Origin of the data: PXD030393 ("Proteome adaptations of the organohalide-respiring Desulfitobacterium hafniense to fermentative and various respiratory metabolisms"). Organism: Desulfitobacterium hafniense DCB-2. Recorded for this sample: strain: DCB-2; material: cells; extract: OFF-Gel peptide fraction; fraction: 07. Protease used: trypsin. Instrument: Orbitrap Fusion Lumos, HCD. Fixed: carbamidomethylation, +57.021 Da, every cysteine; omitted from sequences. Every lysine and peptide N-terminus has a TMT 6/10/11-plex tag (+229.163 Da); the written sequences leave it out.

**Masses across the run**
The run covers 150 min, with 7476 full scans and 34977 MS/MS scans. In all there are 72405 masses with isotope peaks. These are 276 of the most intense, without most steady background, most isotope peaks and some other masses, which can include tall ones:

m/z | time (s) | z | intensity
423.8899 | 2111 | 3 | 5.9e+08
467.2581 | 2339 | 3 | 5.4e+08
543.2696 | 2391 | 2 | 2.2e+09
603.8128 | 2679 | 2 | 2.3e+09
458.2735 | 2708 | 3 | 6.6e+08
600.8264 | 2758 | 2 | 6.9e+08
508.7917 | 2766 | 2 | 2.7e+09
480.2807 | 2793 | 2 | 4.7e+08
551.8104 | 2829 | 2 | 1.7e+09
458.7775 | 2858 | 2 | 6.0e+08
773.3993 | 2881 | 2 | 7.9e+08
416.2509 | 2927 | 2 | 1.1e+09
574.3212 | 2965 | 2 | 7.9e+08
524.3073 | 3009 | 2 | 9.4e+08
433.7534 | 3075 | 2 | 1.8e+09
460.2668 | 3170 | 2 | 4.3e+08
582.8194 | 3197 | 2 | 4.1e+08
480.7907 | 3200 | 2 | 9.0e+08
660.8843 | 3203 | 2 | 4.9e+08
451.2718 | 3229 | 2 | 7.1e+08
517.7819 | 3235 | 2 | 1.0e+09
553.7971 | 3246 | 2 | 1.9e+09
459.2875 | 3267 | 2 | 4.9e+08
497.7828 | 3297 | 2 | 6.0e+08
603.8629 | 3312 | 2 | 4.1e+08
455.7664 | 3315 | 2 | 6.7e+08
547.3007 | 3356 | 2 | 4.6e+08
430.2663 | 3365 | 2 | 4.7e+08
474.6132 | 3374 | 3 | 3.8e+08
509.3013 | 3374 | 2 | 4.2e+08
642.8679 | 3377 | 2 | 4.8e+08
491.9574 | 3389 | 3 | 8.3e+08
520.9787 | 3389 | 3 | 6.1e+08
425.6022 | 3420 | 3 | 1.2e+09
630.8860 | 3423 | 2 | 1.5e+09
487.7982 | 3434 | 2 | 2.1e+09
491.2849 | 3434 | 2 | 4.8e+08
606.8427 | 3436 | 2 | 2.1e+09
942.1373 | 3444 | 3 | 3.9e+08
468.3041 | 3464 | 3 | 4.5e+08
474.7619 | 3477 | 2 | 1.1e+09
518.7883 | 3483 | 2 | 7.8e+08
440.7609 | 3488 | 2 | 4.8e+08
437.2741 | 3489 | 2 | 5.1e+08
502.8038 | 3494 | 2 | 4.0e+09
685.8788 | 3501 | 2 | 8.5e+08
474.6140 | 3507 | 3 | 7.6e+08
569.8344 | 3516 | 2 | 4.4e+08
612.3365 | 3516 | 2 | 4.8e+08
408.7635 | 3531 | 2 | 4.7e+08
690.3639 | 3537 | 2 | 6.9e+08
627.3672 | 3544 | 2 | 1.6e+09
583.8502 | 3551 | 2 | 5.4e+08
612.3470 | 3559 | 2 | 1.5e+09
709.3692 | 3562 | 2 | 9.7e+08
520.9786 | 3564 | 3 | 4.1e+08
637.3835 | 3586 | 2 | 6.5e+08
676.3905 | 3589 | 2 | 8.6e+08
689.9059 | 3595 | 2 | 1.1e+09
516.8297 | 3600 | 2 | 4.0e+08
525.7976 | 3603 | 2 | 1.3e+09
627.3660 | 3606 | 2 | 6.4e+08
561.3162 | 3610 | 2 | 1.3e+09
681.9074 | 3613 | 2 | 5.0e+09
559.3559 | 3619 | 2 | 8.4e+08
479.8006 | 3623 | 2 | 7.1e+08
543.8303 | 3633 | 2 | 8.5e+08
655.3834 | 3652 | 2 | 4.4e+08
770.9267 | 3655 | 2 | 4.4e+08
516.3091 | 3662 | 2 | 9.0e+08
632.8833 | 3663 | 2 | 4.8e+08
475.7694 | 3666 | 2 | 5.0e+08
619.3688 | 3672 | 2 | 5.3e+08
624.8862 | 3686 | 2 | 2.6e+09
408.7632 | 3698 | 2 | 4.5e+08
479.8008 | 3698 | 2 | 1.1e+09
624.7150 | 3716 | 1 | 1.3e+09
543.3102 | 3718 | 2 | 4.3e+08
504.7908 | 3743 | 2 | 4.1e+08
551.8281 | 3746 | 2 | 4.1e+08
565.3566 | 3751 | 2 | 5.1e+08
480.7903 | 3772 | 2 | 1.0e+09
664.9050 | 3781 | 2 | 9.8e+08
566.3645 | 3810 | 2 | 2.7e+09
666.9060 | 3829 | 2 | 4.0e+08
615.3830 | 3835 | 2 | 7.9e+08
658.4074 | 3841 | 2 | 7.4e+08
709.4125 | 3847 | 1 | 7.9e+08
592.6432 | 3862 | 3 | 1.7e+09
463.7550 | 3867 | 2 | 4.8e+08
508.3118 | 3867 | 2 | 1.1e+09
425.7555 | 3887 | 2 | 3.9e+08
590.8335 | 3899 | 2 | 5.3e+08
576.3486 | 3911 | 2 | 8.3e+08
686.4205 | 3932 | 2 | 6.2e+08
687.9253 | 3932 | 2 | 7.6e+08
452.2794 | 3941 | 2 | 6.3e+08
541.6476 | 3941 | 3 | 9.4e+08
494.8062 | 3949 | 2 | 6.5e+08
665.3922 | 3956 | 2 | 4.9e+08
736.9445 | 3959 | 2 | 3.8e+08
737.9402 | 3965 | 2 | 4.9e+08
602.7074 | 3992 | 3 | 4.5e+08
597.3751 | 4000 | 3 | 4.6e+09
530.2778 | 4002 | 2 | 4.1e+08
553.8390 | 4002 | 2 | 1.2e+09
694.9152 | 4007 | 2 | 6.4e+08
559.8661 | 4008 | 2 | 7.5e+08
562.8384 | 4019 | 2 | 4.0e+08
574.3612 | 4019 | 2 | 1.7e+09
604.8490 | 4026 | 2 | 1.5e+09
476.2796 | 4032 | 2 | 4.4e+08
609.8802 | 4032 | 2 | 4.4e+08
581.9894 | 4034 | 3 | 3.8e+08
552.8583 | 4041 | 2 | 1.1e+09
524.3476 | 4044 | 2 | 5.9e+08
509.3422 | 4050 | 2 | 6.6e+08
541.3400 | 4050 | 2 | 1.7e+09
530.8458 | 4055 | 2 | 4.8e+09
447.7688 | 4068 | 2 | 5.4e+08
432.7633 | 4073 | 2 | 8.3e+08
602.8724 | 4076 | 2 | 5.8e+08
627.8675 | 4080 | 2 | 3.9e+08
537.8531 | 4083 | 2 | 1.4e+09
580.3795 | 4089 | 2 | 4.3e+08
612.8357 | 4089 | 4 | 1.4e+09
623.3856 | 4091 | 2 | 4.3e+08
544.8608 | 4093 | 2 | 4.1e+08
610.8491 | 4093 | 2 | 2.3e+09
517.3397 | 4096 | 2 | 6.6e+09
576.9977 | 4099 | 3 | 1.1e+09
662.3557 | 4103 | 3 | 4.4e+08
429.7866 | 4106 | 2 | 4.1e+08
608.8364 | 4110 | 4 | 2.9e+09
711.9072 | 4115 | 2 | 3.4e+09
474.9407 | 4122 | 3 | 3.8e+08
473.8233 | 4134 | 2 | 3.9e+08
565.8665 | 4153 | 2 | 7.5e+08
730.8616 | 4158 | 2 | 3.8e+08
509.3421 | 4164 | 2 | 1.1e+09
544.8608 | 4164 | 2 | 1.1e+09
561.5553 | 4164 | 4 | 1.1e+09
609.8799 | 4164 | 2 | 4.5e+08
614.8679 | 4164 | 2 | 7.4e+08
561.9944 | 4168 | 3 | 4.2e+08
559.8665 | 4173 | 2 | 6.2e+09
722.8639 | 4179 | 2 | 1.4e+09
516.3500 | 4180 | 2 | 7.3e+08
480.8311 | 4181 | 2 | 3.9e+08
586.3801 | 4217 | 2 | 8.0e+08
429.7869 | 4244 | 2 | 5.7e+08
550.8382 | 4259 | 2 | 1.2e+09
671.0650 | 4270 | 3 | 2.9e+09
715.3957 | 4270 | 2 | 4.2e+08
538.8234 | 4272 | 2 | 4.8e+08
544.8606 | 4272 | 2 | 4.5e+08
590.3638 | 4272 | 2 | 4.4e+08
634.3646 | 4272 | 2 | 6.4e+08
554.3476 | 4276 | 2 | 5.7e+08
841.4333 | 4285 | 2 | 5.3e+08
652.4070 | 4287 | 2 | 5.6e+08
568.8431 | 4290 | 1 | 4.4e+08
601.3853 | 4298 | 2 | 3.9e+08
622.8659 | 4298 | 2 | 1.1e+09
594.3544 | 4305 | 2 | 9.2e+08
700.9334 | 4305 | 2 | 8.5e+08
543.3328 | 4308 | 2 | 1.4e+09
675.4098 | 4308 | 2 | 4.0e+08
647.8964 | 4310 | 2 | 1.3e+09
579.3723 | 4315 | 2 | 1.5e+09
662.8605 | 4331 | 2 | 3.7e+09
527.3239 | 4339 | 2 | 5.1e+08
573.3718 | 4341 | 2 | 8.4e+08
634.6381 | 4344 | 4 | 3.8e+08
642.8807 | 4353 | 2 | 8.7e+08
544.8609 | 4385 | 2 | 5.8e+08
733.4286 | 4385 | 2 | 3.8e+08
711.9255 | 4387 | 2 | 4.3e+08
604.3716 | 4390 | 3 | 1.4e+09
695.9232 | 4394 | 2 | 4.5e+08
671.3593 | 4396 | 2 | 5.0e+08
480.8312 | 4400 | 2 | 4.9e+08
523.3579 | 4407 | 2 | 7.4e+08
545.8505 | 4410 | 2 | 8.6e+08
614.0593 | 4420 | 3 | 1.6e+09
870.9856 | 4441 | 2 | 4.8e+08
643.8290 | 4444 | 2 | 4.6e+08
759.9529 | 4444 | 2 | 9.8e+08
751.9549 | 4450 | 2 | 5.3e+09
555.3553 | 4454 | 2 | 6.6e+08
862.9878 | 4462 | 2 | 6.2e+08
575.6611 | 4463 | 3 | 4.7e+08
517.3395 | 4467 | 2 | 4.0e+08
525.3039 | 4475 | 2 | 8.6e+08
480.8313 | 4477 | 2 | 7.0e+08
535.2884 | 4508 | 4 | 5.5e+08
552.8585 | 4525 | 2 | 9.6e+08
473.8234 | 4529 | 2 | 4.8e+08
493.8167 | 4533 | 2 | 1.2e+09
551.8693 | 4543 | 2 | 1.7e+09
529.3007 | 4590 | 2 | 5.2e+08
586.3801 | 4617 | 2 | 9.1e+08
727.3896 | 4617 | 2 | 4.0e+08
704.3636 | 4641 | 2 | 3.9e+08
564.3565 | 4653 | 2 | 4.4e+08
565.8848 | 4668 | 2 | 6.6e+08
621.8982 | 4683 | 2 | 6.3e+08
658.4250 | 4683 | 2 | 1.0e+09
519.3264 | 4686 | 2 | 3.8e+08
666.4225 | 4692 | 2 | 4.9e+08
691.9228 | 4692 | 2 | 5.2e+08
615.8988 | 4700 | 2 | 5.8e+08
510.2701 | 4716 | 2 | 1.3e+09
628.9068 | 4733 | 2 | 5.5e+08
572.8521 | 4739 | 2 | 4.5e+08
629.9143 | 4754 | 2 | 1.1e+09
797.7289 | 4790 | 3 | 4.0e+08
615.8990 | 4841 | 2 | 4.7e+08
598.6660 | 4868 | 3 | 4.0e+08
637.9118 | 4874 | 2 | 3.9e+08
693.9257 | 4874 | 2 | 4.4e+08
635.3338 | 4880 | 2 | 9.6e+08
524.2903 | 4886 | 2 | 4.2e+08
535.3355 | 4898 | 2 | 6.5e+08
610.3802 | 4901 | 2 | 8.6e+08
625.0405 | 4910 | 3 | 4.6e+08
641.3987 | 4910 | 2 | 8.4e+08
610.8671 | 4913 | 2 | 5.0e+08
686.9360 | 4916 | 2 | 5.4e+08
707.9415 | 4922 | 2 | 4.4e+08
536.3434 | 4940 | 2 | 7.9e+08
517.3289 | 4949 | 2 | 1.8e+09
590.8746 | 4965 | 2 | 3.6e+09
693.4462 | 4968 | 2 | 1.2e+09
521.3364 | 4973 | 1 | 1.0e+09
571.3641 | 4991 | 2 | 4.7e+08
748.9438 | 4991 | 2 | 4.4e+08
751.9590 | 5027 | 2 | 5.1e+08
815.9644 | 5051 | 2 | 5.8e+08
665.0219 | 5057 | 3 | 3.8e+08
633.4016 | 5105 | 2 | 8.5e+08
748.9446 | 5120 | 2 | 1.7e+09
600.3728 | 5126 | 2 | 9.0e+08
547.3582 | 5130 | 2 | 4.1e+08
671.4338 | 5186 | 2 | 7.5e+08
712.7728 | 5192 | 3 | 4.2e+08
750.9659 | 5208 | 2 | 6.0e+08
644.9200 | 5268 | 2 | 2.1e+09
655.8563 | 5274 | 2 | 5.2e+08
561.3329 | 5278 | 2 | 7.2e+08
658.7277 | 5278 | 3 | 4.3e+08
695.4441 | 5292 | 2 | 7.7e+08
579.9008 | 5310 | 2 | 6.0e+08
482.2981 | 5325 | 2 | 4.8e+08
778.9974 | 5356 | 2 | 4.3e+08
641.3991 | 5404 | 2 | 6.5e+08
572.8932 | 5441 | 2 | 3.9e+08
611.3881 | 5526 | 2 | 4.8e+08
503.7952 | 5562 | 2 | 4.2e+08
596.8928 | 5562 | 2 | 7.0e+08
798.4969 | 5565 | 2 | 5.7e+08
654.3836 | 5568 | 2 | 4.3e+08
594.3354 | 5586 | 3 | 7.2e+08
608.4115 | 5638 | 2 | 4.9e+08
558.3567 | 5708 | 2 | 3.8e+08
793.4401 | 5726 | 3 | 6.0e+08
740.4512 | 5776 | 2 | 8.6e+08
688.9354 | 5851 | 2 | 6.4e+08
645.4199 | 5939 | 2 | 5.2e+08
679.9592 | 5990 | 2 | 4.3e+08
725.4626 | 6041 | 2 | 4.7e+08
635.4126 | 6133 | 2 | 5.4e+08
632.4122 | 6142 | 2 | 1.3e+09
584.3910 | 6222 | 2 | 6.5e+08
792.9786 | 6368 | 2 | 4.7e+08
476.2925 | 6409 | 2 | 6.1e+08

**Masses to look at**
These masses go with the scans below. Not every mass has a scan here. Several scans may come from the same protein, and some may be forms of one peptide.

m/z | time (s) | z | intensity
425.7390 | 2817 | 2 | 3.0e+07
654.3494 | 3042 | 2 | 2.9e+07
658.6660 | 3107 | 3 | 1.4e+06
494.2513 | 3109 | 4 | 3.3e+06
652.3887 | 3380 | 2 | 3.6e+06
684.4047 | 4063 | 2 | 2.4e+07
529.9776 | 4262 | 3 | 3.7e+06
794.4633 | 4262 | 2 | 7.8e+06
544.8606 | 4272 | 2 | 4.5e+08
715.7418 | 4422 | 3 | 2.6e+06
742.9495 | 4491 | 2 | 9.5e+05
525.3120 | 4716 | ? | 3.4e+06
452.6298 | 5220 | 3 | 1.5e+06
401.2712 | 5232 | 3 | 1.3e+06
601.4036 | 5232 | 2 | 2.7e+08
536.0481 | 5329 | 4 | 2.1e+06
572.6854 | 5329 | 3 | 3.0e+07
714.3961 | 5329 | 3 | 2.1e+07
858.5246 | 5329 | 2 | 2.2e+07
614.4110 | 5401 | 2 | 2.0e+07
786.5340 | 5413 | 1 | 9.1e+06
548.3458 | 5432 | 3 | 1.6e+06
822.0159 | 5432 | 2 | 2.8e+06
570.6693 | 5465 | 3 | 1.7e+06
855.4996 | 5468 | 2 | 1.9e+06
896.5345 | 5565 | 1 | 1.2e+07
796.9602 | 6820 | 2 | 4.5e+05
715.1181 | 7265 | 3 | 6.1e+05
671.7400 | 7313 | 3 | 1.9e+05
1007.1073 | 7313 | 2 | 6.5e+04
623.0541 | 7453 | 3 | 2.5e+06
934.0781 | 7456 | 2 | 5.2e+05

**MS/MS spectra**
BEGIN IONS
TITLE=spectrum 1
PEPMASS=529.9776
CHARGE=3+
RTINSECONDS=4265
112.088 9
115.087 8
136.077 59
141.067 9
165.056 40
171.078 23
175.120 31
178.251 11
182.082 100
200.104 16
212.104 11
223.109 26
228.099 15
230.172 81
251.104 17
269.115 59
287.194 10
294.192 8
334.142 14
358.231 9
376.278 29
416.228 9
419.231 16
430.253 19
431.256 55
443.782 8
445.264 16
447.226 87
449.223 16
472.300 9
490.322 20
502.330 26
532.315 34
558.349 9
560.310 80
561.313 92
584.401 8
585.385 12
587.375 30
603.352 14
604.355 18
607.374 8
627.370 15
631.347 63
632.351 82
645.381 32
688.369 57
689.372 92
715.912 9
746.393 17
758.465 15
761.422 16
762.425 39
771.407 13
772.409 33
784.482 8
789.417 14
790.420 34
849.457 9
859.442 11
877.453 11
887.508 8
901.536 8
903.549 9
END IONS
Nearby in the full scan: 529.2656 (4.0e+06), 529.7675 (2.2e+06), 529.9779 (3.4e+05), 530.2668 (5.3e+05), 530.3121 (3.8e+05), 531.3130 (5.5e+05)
Matches:
#1 QSLSLENPNK - 0.90
Identified fragments: cleaved tag = 230.17, b4 = 645.38, y3 = 587.38, y1 = 376.28, y2 = 490.32, b2 = 445.26, b4-H2O = 627.37, b5 = 758.47, b1 = 358.23, b3 = 558.35, y3++ = 294.19, b6 = 887.51

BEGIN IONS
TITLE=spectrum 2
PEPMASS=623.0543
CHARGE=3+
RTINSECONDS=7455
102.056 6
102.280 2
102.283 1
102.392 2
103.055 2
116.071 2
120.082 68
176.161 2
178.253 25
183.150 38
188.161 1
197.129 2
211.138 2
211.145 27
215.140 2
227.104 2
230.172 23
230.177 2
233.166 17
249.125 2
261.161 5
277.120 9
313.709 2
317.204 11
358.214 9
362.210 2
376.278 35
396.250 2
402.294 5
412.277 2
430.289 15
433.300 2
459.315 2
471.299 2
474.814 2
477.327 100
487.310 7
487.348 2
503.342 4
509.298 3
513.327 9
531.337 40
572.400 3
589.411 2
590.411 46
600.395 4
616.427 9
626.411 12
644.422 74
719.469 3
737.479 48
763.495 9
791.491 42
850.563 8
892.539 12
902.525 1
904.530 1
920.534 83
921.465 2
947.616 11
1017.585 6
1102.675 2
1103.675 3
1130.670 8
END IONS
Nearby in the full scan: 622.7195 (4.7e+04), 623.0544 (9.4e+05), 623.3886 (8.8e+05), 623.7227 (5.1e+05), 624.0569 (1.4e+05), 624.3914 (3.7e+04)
Matches:
#1 SITLFEPLFITK - 0.99
Identified fragments: y2 = 477.33, b6 = 920.53, b4 = 644.42, immonium F = 120.08, y4 = 737.48, y3 = 590.41, b5 = 791.49, b3 = 531.34, internal PL-CO = 183.15, y1 = 376.28, internal PL = 211.15, cleaved tag = 230.17, internal LF-CO = 233.17, b2 = 430.29, b4-H2O = 626.41, a6 = 892.54, y6 = 947.62, b1 = 317.20, b3-H2O = 513.33, a5 = 763.50, internal PLF = 358.21, a4 = 616.43, internal FE = 277.12, y5 = 850.56, b8 = 1130.67, b7 = 1017.59, immonium E = 102.06, internal LF = 261.16, a2 = 402.29, a3 = 503.34, y3-H2O = 572.40, y4-H2O = 719.47, a8 isotope = 1103.68, a8 = 1102.68, internal PLFI = 471.30, internal EP = 227.10, internal IT = 215.14, internal TLF = 362.21, y2-H2O = 459.32, b2-H2O = 412.28, internal FE-CO = 249.13, internal IT-H2O = 197.13, b6-H2O = 902.53

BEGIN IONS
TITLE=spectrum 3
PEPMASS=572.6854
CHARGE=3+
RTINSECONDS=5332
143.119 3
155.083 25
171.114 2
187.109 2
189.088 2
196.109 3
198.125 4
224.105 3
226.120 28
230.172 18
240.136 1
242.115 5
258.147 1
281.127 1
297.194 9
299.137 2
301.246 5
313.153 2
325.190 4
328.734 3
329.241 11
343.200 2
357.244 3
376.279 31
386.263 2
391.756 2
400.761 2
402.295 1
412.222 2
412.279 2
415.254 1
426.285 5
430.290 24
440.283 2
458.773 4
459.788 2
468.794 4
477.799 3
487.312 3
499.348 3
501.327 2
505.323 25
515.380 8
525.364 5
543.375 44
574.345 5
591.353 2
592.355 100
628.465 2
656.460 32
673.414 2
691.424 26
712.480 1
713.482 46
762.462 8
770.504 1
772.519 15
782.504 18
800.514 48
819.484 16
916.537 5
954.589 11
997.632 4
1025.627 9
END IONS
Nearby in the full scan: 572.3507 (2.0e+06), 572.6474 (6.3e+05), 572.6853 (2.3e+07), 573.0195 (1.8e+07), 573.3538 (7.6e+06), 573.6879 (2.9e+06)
Matches:
#1 VTILGSPGAVSEK - 0.99
Identified fragments: y3 = 592.36, b6 = 800.51, b5 = 713.48, b3 = 543.38, b4 = 656.46, y1 = 376.28, internal PGA = 226.12, y4 = 691.42, internal PG = 155.08, y2 = 505.32, b2 = 430.29, cleaved tag = 230.17, b6-H2O = 782.50, y6 = 819.48, a6 = 772.52, b1 = 329.24, b8 = 954.59, b9 = 1025.63, a3 = 515.38, y5 = 762.46, y7 = 916.54, b3-H2O = 525.36, a1 = 301.25, y3-H2O = 574.35, internal GSP = 242.12, internal PGAV = 325.19, a9 = 997.63, y7++ = 458.77, internal LG-CO = 143.12, y2-H2O = 487.31, internal GSP-H2O = 224.11, a4 = 628.47, b2-H2O = 412.28, internal GSPG = 299.14, internal SPGA = 313.15, internal VS = 187.11, y4-H2O = 673.41, internal PGAVS = 412.22, internal LG = 171.11, internal LGS-H2O = 240.14, internal LGS = 258.15, a2 = 402.30

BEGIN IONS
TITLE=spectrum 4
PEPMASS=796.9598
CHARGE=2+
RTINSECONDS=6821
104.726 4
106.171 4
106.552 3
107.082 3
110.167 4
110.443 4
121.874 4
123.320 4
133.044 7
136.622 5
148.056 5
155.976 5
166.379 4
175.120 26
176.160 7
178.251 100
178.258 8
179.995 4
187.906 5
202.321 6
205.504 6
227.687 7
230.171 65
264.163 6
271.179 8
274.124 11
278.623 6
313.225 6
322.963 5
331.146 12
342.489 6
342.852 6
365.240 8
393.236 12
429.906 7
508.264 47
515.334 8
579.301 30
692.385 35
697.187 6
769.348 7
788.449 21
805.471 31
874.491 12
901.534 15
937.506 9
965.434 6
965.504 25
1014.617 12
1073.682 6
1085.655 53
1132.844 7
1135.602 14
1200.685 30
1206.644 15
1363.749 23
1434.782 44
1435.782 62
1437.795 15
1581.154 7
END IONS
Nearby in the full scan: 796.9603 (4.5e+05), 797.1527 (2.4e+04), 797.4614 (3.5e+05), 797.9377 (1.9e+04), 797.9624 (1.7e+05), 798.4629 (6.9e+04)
Matches:
#1 YDAIICLGAVIR - 0.99
Identified fragments: cleaved tag = 230.17, y10 = 1085.66, b2 = 508.26, b4 = 692.39, b5 = 805.47, y11 = 1200.69, b3 = 579.30, y1 = 175.12, b6 = 965.50, y7 = 788.45, b9 = 1206.64, y8 = 901.53, b8 = 1135.60, y9 = 1014.62, b1 = 393.24, internal CLG = 331.15, internal IC = 274.12, a6 = 937.51, a1 = 365.24, y5 = 515.33, y2-NH3 = 271.18, immonium C(cam) = 133.04

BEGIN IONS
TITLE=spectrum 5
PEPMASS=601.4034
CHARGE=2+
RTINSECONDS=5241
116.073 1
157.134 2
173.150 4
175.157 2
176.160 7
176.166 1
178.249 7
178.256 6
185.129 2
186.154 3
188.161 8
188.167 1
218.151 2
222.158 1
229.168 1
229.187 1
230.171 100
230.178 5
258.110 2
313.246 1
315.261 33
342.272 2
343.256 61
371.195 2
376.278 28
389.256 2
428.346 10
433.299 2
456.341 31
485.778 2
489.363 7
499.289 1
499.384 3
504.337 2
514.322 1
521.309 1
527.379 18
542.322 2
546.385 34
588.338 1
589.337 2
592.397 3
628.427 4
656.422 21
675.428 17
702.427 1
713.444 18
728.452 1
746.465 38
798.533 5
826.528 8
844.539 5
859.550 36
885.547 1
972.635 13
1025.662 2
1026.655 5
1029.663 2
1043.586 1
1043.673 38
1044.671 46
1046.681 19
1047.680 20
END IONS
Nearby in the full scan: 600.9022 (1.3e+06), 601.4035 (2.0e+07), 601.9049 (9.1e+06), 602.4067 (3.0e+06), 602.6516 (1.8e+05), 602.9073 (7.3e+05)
Matches:
#1 LIAEGLK - 0.99
Identified fragments: cleaved tag = 230.17, b1 = 343.26, y5 = 746.47, y6 = 859.55, y3 = 546.39, a1 = 315.26, b2 = 456.34, y1 = 376.28, b4 = 656.42, b5 = 713.44, b3 = 527.38, y4 = 675.43, a2 = 428.35, b6 = 826.53, y2 = 489.36, a6 = 798.53, a4 = 628.43, p-H2O++ = 592.40, a3 = 499.38, internal IA = 185.13, internal IAEG = 371.20, internal AEG = 258.11, internal IA-CO = 157.13, y5-H2O = 728.45

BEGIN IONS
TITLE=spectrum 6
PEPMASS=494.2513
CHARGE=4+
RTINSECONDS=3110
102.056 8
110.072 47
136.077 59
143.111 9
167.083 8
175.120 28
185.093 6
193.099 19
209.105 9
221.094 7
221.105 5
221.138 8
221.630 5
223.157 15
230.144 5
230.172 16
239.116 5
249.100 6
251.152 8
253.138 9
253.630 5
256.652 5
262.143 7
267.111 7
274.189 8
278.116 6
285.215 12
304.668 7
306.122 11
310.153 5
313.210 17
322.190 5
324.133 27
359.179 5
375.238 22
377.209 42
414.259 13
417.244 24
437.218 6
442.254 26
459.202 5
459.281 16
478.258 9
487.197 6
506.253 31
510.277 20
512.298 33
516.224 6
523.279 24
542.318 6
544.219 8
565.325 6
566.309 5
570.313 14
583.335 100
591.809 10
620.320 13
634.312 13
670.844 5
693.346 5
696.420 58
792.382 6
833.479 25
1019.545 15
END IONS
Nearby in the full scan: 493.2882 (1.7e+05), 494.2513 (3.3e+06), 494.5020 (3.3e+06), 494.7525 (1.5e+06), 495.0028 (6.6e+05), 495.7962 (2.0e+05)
Matches:
#1 M(+15.99)EQTGYGEHIAHTVR - 0.99
Identified fragments: y5 = 583.34, immonium Y = 136.08, y6 = 696.42, immonium H = 110.07, b1 = 377.21, y4 = 512.30, b2 = 506.25, y1 = 175.12, internal GEH = 324.13, b2-CH4SO = 442.25, y7 = 833.48, y7++ = 417.24, y3 = 375.24, y9++ = 510.28, internal GY-CO = 193.10, cleaved tag = 230.17, internal HI-CO = 223.16, y9 = 1019.55, b3-CH4SO = 570.31, b3 = 634.31, y11++ = 620.32, internal GEH-H2O = 306.12, y10++ = 591.81, internal AH = 209.11, a2 = 478.26, internal HI = 251.15, immonium E = 102.06, y2 = 274.19, internal EH = 267.11, internal GY = 221.09, internal EH-H2O = 249.10, internal GYG = 278.12, y5-H2O = 565.33, b5 = 792.38, internal YGEH = 487.20, internal GEHI = 437.22, internal HT = 239.12, internal AHT = 310.15, internal HIA = 322.19, y5-NH3 = 566.31, y12++ = 670.84, y4++ = 256.65, internal HT-H2O = 221.11

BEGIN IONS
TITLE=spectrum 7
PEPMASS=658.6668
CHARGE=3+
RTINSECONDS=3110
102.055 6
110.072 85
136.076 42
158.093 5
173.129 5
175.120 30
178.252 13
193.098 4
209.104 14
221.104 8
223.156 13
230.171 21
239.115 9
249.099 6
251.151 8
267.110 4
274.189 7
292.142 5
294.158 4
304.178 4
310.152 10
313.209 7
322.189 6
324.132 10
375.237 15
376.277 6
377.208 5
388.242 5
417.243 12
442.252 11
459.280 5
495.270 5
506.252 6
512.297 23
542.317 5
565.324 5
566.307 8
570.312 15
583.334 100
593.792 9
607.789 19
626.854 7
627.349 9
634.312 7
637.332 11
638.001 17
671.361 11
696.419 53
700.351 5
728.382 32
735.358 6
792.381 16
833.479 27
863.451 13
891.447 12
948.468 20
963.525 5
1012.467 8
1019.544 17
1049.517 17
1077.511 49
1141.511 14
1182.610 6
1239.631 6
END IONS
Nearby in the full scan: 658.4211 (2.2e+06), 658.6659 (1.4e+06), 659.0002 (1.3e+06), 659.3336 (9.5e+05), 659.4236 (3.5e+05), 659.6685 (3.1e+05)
The same neutral mass as scan 6, in a different charge state and at about the same time. The peaks in common include scan 6's y2, y3, y4, y5, y6, y7, y7++ and y9.
Matches:
#1 M(+15.99)EQTGYGEHIAHTVR - 0.99
Identified fragments: y5 = 583.33, immonium H = 110.07, y6 = 696.42, b8-CH4SO = 1077.51, immonium Y = 136.08, b5-CH4SO = 728.38, y1 = 175.12, y7 = 833.48, y4 = 512.30, cleaved tag = 230.17, b7-CH4SO = 948.47, y9 = 1019.54, b5 = 792.38, y3 = 375.24, b3-CH4SO = 570.31, b8 = 1141.51, internal AH = 209.10, internal HI-CO = 223.16, y7++ = 417.24, b6-CH4SO = 891.45, b4-CH4SO = 671.36, b2-CH4SO = 442.25, p-CH4SO+++ = 637.33, internal GEH = 324.13, internal AHT = 310.15, internal HT = 239.12, internal HT-H2O = 221.10, internal HI = 251.15, y5-NH3 = 566.31, b7 = 1012.47, b3 = 634.31, y2 = 274.19, y11 = 1239.63, immonium E = 102.06, internal EH-H2O = 249.10, b4 = 735.36, b2 = 506.25, y10 = 1182.61, internal HIA = 322.19, y4-NH3 = 495.27, b1 = 377.21, y1-NH3 = 158.09, y5-H2O = 565.32, internal AHT-H2O = 292.14, internal EH = 267.11

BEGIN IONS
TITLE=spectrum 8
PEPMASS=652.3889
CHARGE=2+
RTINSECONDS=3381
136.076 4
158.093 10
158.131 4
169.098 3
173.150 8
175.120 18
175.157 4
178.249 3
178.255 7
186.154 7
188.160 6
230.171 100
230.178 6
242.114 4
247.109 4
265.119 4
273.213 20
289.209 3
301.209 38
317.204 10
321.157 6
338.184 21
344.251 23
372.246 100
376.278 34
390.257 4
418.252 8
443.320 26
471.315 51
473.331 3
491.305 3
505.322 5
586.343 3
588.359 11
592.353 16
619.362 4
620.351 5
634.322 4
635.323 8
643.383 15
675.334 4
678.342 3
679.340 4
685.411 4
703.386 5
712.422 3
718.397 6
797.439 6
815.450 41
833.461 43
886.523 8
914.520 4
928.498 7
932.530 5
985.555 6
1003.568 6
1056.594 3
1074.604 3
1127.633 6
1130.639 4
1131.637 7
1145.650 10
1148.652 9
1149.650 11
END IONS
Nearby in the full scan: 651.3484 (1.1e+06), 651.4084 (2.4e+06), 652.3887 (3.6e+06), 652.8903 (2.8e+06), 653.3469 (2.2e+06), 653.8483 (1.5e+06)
Matches:
#1 AAVP(+15.99)QSEK - 0.75
Identified fragments: cleaved tag = 230.17, b2 = 372.25, b3 = 471.32, y5 = 833.46, y5-H2O = 815.45, b1 = 301.21, y1 = 376.28, a3 = 443.32, a2 = 344.25, a1 = 273.21, y3 = 592.35, p-H2O++ = 643.38, b7 = 928.50, y7 = 1003.57, y7-H2O = 985.56, y2 = 505.32, y6 = 932.53, y4-NH3 = 703.39, y6-H2O = 914.52, internal P(+15.99)Q = 242.11, b5 = 712.42

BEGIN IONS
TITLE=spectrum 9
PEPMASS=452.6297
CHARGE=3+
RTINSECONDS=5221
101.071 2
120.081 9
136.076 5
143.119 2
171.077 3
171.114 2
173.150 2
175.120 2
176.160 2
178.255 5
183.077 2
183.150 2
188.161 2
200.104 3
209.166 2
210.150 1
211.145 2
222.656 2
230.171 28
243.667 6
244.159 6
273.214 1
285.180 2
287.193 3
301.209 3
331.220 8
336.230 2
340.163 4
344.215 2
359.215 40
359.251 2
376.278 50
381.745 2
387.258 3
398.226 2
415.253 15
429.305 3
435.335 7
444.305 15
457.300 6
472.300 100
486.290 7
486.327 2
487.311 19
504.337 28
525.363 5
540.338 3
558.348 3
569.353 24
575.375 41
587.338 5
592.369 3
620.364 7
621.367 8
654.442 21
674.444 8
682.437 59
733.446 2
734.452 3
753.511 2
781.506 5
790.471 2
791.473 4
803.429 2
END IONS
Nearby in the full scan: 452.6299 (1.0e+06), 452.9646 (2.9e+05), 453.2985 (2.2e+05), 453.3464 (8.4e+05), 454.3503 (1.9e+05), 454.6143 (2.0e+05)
Matches:
#1 EIPLVAQK - 0.99
Identified fragments: b2 = 472.30, b4 = 682.44, y1 = 376.28, y3 = 575.38, b1 = 359.22, y2 = 504.34, cleaved tag = 230.17, b3 = 569.35, a4 = 654.44, y2-NH3 = 487.31, a2 = 444.31, y4 = 674.44, a1 = 331.22, y2-NH3++ = 244.16, b5 = 781.51, y3-NH3 = 558.35, internal AQ = 200.10, internal IP-CO = 183.15, y2-H2O = 486.33, internal VA-CO = 143.12, a5 = 753.51, internal VA = 171.11, internal IP = 211.15, immonium Q = 101.07, y1-NH3 = 359.25

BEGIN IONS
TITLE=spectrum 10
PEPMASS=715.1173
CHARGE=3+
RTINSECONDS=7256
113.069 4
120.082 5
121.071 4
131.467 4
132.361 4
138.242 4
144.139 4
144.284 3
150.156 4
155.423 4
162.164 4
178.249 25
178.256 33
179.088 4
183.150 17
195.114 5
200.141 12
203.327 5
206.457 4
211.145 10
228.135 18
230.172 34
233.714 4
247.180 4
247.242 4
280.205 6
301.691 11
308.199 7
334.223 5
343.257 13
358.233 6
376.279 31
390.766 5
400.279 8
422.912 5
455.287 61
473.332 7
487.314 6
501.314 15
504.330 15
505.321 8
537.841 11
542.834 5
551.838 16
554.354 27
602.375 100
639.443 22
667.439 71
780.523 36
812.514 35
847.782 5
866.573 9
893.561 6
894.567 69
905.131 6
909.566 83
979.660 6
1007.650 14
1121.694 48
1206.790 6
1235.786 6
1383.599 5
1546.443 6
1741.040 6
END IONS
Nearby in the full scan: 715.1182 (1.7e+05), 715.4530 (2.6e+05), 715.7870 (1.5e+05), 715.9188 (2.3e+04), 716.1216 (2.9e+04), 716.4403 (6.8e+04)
Matches:
#1 LGPGLININIPPLPEK - 0.99
Identified fragments: y3 = 602.38, y6 = 909.57, b5 = 667.44, b7 = 894.57, y6++ = 455.29, b9 = 1121.69, b6 = 780.52, y5 = 812.51, cleaved tag = 230.17, y1 = 376.28, b4 = 554.35, a5 = 639.44, internal IN = 228.14, internal IP-CO = 183.15, b8 = 1007.65, b1 = 343.26, internal IN-CO = 200.14, y3++ = 301.69, internal IP = 211.15, a7 = 866.57, y2 = 505.32, b2 = 400.28, internal IPP = 308.20, y2-H2O = 487.31, y4++ = 358.23, a8 = 979.66, internal PP = 195.11

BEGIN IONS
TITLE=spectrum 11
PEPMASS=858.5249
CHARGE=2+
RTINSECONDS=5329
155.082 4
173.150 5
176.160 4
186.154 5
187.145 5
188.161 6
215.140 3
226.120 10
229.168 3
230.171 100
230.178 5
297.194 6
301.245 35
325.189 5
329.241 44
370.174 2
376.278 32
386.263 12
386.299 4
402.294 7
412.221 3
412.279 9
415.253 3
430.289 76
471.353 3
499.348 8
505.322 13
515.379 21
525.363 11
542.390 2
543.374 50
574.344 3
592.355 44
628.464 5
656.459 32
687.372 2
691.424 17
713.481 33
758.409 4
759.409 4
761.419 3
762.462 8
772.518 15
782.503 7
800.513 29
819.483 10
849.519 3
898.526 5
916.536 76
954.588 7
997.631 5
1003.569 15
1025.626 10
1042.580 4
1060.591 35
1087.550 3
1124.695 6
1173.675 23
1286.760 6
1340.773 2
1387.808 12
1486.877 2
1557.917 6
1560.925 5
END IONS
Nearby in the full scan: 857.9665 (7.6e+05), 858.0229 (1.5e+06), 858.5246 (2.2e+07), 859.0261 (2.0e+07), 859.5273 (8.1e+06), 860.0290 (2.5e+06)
The same neutral mass as scan 3, at another charge and at about the same time. Recurring here: that scan's b9, y1, y2, y3, y4, y5, y6 and y7.
Matches:
#1 VTILGSPGAVSEK - 0.99
Identified fragments: cleaved tag = 230.17, b2 = 430.29, y7 = 916.54, b3 = 543.37, b1 = 329.24, y3 = 592.36, y9 = 1060.59, a1 = 301.25, b5 = 713.48, b4 = 656.46, y1 = 376.28, b6 = 800.51, y10 = 1173.68, a3 = 515.38, y4 = 691.42, a6 = 772.52, y8 = 1003.57, y2 = 505.32, y12 = 1387.81, b3-H2O = 525.36, b9 = 1025.63, y6 = 819.48, internal PGA = 226.12, b2-H2O = 412.28, y5 = 762.46, a2 = 402.29, b8 = 954.59, b6-H2O = 782.50, y11 = 1286.76, b10 = 1124.70, internal PGAV = 325.19, internal TI-CO = 187.15, a4 = 628.46, a9 = 997.63, y7-H2O = 898.53, internal PG = 155.08, y9-H2O = 1042.58, internal TI = 215.14, p-H2O++ = 849.52, internal PGAVS = 412.22, y3-H2O = 574.34, b12 = 1340.77

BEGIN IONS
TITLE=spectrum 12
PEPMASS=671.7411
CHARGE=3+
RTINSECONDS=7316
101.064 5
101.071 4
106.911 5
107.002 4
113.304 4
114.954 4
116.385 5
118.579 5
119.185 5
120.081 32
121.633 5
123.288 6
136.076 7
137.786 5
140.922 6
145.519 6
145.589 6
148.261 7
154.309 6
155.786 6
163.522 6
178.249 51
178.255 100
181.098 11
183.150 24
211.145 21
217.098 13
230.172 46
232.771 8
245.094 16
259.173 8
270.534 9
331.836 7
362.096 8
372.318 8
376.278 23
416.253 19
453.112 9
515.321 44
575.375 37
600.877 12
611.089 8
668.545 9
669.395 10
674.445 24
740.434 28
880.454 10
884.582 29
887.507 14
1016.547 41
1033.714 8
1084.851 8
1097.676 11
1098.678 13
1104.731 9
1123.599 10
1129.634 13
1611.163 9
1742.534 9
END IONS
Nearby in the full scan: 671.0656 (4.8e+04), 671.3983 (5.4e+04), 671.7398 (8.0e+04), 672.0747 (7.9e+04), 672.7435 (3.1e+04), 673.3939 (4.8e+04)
Compared with scan 9, this peptide measures about 657.33 Da heavier. Recurring here: that scan's y1, y3 and y4. Moved by the same mass: scan 9's b1 to 1016.55 (b7 here), b2 to 1129.63 (b8 here).
Matches:
#1 WVPGAFEIPLVAQK - 0.99
Identified fragments: cleaved tag = 230.17, b2 = 515.32, b7 = 1016.55, y3 = 575.38, immonium F = 120.08, y6 = 884.58, b5 = 740.43, y4 = 674.45, y1 = 376.28, b1 = 416.25, b6 = 887.51, b8 = 1129.63, b4 = 669.40, immonium Q = 101.07

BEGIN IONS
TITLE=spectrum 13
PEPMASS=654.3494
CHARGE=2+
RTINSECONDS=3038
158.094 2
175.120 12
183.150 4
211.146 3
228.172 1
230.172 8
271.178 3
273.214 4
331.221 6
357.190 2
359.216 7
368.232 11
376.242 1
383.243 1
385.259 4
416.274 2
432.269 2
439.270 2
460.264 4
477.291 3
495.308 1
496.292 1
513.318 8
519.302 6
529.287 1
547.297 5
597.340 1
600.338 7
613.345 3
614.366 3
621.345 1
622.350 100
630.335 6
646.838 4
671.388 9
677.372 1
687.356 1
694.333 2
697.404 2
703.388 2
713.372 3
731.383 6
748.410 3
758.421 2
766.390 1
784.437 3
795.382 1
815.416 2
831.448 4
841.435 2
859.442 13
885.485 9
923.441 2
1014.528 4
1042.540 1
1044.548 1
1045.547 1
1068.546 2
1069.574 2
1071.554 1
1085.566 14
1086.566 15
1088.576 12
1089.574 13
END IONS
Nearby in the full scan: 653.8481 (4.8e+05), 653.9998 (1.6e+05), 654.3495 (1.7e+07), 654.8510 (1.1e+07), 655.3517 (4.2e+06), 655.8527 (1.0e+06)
Matches:
#1 ETSM(+15.99)TQPLR - 0.99
Identified fragments: p-CH4SO++ = 622.35, b6-CH4SO = 859.44, y1 = 175.12, y3-NH3 = 368.23, y8-CH4SO = 885.49, y4 = 513.32, cleaved tag = 230.17, b1 = 359.22, a3 = 519.30, b4-CH4SO = 630.34, a1 = 331.22, b5-CH4SO = 731.38, b3 = 547.30, y3 = 385.26, b2 = 460.26, y7-CH4SO = 784.44, y5 = 614.37, y2-NH3 = 271.18, b6 = 923.44, y1-NH3 = 158.09, b8-CH4SO = 1069.57, a2 = 432.27, b4 = 694.33, y6-CH4SO = 697.40, b3-H2O = 529.29, y4-NH3 = 496.29, b5 = 795.38, y5-NH3 = 597.34, y4-H2O = 495.31

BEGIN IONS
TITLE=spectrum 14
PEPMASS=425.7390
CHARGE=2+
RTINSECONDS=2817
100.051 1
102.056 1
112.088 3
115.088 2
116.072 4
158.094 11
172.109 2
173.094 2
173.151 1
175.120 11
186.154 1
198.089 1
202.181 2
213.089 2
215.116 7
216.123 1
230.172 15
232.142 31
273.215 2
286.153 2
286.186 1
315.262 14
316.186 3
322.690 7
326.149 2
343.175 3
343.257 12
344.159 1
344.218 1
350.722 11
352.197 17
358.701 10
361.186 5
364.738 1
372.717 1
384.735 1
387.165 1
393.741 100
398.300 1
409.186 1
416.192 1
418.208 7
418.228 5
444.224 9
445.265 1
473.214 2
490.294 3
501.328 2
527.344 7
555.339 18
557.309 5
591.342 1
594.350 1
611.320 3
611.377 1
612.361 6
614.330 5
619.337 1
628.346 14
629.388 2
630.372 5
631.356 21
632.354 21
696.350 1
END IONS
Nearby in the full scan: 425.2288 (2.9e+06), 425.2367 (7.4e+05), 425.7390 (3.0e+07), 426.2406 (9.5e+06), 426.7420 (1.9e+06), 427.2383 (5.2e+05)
Matches: no reliable match

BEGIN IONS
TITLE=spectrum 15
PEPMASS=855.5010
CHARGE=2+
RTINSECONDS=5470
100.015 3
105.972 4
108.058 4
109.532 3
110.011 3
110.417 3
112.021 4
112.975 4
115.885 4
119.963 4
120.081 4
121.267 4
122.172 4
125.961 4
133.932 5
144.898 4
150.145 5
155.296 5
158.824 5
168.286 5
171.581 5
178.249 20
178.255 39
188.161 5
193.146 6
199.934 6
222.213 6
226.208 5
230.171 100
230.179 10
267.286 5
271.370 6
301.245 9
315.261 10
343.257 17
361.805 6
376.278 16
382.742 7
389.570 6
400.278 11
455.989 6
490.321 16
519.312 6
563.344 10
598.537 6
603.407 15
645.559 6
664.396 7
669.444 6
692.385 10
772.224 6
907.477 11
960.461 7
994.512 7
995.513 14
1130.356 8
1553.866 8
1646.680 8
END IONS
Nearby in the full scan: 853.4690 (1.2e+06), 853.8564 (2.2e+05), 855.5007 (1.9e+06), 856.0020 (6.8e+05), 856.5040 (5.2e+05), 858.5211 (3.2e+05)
Matches:
#1 IGYESGASLLNK - 0.99
Identified fragments: cleaved tag = 230.17, b1 = 343.26, y1 = 376.28, y2 = 490.32, y3 = 603.41, b7 = 907.48, b2 = 400.28, b4 = 692.39, a1 = 315.26, b3 = 563.34, b8 = 994.51, a4 = 664.40

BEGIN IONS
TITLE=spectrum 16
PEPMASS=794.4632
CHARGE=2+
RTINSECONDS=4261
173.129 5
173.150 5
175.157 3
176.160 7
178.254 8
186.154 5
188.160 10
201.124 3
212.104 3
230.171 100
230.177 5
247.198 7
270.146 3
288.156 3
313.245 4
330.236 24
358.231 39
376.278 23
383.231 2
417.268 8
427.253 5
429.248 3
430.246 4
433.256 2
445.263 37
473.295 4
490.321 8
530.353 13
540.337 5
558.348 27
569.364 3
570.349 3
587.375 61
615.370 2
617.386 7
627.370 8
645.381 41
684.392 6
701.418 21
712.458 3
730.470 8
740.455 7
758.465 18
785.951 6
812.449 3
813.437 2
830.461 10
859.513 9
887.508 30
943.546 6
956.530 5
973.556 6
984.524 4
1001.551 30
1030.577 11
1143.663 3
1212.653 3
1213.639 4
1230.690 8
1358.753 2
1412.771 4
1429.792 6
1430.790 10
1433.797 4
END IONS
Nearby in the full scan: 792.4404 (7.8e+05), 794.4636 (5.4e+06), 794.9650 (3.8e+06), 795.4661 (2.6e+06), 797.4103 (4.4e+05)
Same neutral mass as scan 1, at another charge and at about the same time. Recurring here: that scan's b2, b3, b4, b5, b6, y1, y2 and y3.
Matches:
#1 QSLSLENPNK - 0.99
Identified fragments: cleaved tag = 230.17, y3 = 587.38, b4 = 645.38, b1 = 358.23, b2 = 445.26, b7 = 1001.55, b6 = 887.51, b3 = 558.35, a1 = 330.24, y1 = 376.28, y4 = 701.42, b5 = 758.47, a3 = 530.35, y7 = 1030.58, y5 = 830.46, a6 = 859.51, a2 = 417.27, b4-H2O = 627.37, y2 = 490.32, a5 = 730.47, y9 = 1230.69, a4 = 617.39, b5-H2O = 740.46, y6 = 943.55, y4-NH3 = 684.39, p-NH3++ = 785.95, a7 = 973.56, b3-H2O = 540.34, b2-H2O = 427.25, internal SL-CO = 173.13, y2-NH3 = 473.30, b7-NH3 = 984.52, y3-H2O = 569.36, internal NP = 212.10, internal SL = 201.12, y8 = 1143.66, y3-NH3 = 570.35, b9 = 1212.65, y5-H2O = 812.45, internal SLS-H2O = 270.15, internal SLS = 288.16, y5-NH3 = 813.44

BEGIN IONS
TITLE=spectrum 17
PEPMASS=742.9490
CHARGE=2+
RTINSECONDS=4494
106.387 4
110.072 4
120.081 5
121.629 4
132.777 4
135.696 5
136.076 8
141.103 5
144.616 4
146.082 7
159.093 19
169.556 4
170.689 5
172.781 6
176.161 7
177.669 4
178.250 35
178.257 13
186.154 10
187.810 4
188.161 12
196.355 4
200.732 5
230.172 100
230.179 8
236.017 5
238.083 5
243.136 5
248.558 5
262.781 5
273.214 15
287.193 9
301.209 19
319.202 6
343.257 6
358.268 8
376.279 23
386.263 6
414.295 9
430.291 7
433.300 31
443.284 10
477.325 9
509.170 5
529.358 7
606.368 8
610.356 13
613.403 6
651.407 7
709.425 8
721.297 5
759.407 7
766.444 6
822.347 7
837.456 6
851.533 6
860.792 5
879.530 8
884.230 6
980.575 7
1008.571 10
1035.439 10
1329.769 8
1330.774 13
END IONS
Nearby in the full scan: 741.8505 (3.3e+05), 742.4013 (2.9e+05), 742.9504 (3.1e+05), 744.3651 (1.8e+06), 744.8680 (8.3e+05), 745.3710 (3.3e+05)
Matches:
#1 GVAH(+15.99)VGLETK - 0.75
Identified fragments: cleaved tag = 230.17, y1 = 376.28, b4 = 610.36, b8 = 1008.57, y2 = 477.33, b1 = 287.19, b7 = 879.53, a2 = 358.27, y3 = 606.37, b5 = 709.43, a8 = 980.58, b6 = 766.44, a7 = 851.53, b2 = 386.26, immonium H = 110.07

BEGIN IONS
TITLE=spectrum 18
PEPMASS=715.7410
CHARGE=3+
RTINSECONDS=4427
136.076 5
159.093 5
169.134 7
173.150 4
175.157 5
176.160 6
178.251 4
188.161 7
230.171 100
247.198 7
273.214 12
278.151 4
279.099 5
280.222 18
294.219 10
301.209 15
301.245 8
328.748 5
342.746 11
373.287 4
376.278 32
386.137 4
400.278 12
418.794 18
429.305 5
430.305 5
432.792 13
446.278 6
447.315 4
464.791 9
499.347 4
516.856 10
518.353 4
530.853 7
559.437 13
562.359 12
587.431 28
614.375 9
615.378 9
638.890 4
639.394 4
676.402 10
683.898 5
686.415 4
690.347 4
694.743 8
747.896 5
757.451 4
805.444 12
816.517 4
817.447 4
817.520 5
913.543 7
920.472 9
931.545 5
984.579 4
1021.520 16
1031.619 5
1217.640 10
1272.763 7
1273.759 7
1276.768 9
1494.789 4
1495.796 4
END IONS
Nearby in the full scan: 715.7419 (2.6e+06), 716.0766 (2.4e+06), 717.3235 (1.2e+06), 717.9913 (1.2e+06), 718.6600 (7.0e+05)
Matches:
#1 KPPM(+15.99)PVTDENWK - 0.99
Identified fragments: cleaved tag = 230.17, y1 = 376.28, b1 = 587.43, y6 = 1021.52, a1 = 559.44, y4 = 805.44, y2 = 562.36, b2++ = 342.75, y3 = 676.40, y8 = 1217.64, b1++ = 294.22, b4++ = 464.79, b8-CH4SO = 1276.77, y5 = 920.47, immonium W = 159.09, y11-CH4SO isotope = 1495.80, y11-CH4SO = 1494.79

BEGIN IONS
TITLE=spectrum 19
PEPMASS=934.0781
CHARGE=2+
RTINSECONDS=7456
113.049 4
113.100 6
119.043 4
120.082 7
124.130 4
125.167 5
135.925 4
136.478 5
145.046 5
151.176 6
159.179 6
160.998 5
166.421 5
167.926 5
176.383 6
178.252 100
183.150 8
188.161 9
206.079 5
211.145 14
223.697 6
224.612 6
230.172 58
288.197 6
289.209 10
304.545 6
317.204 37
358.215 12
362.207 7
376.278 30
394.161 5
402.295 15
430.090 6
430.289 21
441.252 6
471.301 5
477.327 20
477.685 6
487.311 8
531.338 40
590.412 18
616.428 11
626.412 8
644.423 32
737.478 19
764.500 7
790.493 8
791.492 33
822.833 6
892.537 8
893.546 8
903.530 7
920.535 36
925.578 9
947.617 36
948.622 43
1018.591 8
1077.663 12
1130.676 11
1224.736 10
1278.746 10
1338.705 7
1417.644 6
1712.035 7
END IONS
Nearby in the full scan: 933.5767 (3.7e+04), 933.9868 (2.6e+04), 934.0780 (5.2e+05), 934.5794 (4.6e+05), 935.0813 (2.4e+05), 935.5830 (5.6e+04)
Same neutral mass as scan 2, in a different charge state and at about the same time. Recurring here: that scan's b5, b6, b8, y1, y2, y3, y4 and y6.
Matches:
#1 SITLFEPLFITK - 0.99
Identified fragments: cleaved tag = 230.17, y6 isotope = 948.62, b3 = 531.34, b1 = 317.20, y6 = 947.62, b6 = 920.54, b5 = 791.49, b4 = 644.42, y1 = 376.28, b2 = 430.29, y2 = 477.33, y4 = 737.48, y3 = 590.41, a2 = 402.30, internal PL = 211.15, internal PLF = 358.22, a4 = 616.43, b8 = 1130.68, a1 = 289.21, internal PL-CO = 183.15, a6 isotope = 893.55, a6 = 892.54, b4-H2O = 626.41, immonium F = 120.08, internal PLFI = 471.30

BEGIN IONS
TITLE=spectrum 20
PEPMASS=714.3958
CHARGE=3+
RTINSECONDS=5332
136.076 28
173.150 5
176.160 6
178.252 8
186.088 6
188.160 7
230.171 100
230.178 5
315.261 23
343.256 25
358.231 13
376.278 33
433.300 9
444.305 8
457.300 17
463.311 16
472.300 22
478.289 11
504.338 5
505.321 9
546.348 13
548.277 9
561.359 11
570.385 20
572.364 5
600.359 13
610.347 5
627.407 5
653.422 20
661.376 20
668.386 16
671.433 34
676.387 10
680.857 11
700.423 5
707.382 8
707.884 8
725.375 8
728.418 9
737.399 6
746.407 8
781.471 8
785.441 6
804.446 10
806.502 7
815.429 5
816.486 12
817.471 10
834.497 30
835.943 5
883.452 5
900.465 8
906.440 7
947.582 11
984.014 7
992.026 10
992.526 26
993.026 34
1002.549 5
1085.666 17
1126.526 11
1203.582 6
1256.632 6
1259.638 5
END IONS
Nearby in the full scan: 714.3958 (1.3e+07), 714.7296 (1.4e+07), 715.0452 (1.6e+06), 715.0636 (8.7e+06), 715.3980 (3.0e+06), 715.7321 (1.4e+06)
Matches:
#1 QVLTYIQGQGVDM(+15.99)SK - 0.99
Identified fragments: cleaved tag = 230.17, b4 = 671.43, y1 = 376.28, b5 = 834.50, immonium Y = 136.08, y4-CH4SO = 661.38, b4-H2O = 653.42, b3 = 570.39, b2 = 457.30, y2 = 463.31, b1 = 358.23, y3-CH4SO = 546.35, b5-H2O = 816.49, b6 = 947.58, b5-NH3 = 817.47, y4 = 725.38, a5 = 806.50, y3 = 610.35, y8-CH4SO = 1002.55

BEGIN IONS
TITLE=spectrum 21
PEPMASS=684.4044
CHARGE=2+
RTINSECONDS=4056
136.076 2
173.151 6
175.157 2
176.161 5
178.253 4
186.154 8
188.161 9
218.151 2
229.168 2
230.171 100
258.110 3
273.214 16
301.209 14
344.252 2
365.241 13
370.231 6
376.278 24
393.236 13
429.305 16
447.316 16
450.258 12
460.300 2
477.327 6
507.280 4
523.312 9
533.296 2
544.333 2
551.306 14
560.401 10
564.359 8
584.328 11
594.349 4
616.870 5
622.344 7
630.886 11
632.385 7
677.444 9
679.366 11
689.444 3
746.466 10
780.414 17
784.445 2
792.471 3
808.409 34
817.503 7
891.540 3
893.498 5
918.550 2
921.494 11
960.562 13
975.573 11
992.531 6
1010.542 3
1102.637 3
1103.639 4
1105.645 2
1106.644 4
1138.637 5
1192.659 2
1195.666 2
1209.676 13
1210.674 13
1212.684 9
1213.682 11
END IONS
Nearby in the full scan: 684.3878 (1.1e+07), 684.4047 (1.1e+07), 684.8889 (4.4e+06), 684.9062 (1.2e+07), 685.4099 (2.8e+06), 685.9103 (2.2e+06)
Matches:
#1 YGTAGEIAK - 0.99
Identified fragments: cleaved tag = 230.17, b6 = 808.41, y1 = 376.28, a6 = 780.41, y2-H2O = 429.31, y2 = 447.32, b3 = 551.31, b1 = 393.24, a1 = 365.24, b2 = 450.26, b5 = 679.37, b7 = 921.49, y8 = 975.57, y3 = 560.40, y5 = 746.47, a3 = 523.31, b4 = 622.34, y6 = 817.50, b8 = 992.53, a7 = 893.50, a4 = 594.35, y4 = 689.44, internal AGE = 258.11, y7 = 918.55, b3-H2O = 533.30, immonium Y = 136.08

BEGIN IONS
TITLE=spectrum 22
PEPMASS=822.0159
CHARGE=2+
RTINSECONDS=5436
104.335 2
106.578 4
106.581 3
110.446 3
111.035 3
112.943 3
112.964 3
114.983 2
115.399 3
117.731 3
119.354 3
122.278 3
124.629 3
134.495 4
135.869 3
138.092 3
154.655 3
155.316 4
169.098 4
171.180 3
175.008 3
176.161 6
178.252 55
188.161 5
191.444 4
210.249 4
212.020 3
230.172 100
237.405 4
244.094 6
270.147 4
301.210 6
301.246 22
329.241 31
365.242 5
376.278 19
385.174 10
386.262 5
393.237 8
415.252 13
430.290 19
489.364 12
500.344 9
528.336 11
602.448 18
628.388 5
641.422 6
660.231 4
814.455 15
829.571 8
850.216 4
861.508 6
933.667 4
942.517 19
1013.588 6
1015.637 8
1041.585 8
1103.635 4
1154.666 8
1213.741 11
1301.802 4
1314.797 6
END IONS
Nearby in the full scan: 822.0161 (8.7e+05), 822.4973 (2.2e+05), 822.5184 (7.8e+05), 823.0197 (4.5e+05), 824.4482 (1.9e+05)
Matches:
#1 VTPTADQVLLK - 0.99
Identified fragments: cleaved tag = 230.17, b1 = 329.24, a1 = 301.25, b2 = 430.29, b7 = 942.52, y1 = 376.28, y3 = 602.45, b6 = 814.46, y2 = 489.36, y9 = 1213.74, internal PTAD = 385.17, b8 = 1041.59, y5 = 829.57, b9 = 1154.67, y7 = 1015.64, y10 = 1314.80, a8 = 1013.59, b4 = 628.39, internal PTA = 270.15

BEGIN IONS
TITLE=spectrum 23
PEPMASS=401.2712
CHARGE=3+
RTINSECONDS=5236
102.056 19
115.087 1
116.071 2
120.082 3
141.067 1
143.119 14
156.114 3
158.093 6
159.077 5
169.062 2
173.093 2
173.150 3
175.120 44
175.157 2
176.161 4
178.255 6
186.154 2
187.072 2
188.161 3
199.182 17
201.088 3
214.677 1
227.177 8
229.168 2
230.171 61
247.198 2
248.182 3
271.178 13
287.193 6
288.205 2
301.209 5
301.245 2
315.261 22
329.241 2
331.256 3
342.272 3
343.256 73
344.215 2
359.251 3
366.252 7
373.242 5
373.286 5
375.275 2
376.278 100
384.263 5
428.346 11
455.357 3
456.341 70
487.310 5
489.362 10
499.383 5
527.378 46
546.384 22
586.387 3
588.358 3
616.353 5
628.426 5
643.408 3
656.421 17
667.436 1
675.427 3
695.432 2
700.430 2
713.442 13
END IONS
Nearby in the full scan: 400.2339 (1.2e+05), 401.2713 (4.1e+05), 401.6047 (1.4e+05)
The same neutral mass as scan 5, at another charge and at about the same time. Recurring here: scan 5's b2, b3, b4, b5, y1, y2, y3 and y4.
Matches:
#1 LIAEGLK - 0.99
Identified fragments: y1 = 376.28, b1 = 343.26, b2 = 456.34, cleaved tag = 230.17, b3 = 527.38, a1 = 315.26, y3 = 546.38, immonium E = 102.06, b4 = 656.42, b5 = 713.44, a2 = 428.35, y2 = 489.36, a3 = 499.38, a4 = 628.43, internal EG-CO = 159.08, internal AE = 201.09, y4 = 675.43, y1-NH3 = 359.25, internal AE-CO = 173.09, b5-H2O = 695.43, internal EG = 187.07, internal EG-H2O = 169.06

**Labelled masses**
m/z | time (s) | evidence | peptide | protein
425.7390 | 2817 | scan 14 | no label | -
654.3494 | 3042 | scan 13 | ETSM(+15.99)TQPLR | Glycoside hydrolase family 18 (B8FWJ2)
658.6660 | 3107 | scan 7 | M(+15.99)EQTGYGEHIAHTVR | Transcriptional regulator, AbiEi antitoxin, Type IV TA system (B8FXQ1)
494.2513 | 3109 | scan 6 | M(+15.99)EQTGYGEHIAHTVR | Transcriptional regulator, AbiEi antitoxin, Type IV TA system (B8FXQ1)
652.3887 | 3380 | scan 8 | AAVP(+15.99)QSEK (uncertain) | Glycoside hydrolase family 18 (B8FWJ2), if the peptide is right
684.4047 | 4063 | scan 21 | YGTAGEIAK | Glycoside hydrolase family 18 (B8FWJ2)
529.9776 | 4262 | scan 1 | QSLSLENPNK | surE
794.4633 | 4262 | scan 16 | QSLSLENPNK | surE
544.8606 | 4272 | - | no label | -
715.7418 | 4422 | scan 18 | KPPM(+15.99)PVTDENWK | Transcriptional regulator, AbiEi antitoxin, Type IV TA system (B8FXQ1)
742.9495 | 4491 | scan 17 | GVAH(+15.99)VGLETK (uncertain) | ribH, if the peptide is right
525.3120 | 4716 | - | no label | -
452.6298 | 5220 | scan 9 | EIPLVAQK | ribH
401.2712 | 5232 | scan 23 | LIAEGLK | ribH
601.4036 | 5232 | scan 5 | LIAEGLK | ribH
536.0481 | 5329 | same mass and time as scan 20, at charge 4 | QVLTYIQGQGVDM(+15.99)SK | Glycoside hydrolase family 18 (B8FWJ2)
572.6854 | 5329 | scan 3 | VTILGSPGAVSEK | Glycoside hydrolase family 18 (B8FWJ2)
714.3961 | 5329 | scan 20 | QVLTYIQGQGVDM(+15.99)SK | Glycoside hydrolase family 18 (B8FWJ2)
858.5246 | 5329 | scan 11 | VTILGSPGAVSEK | Glycoside hydrolase family 18 (B8FWJ2)
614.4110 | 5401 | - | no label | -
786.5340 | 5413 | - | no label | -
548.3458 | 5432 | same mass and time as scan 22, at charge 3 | VTPTADQVLLK | Transcriptional regulator, AbiEi antitoxin, Type IV TA system (B8FXQ1)
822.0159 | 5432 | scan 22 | VTPTADQVLLK | Transcriptional regulator, AbiEi antitoxin, Type IV TA system (B8FXQ1)
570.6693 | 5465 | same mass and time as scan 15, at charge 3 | IGYESGASLLNK | Transcriptional regulator, AbiEi antitoxin, Type IV TA system (B8FXQ1)
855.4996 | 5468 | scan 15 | IGYESGASLLNK | Transcriptional regulator, AbiEi antitoxin, Type IV TA system (B8FXQ1)
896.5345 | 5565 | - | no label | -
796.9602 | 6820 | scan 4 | YDAIICLGAVIR | ribH
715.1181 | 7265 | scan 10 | LGPGLININIPPLPEK | surE
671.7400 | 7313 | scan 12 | WVPGAFEIPLVAQK | ribH
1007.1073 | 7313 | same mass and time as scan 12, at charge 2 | WVPGAFEIPLVAQK | ribH
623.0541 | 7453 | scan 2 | SITLFEPLFITK | surE
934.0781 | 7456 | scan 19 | SITLFEPLFITK | surE

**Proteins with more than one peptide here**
- Scans 1, 2, 10, 16 and 19: 3 peptides of 5'-nucleotidase SurE (surE, B8FYS8). These scans cover residues 45-56, 152-167 and 242-251 of its 251 residues.
- Scans 3, 11, 13, 20 and 21: 4 peptides of Glycoside hydrolase family 18 (Dhaf_4489, B8FWJ2). These scans cover residues 35-43, 118-130, 151-159 and 552-566 of its 688 residues. Scan 8 may belong here too.
- Scans 4, 5, 9, 12 and 23: 4 peptides of 6,7-dimethyl-8-ribityllumazine synthase (ribH, B8FXB6). These scans cover residues 8-14, 52-65 and 72-83 of its 154 residues. Scan 17 may belong here too.
- Scans 6, 7, 15, 18 and 22: 4 peptides of Transcriptional regulator, AbiEi antitoxin, Type IV TA system (Dhaf_4655, B8FXQ1). These scans cover residues 1-15, 79-89, 99-110 and 142-153 of its 222 residues.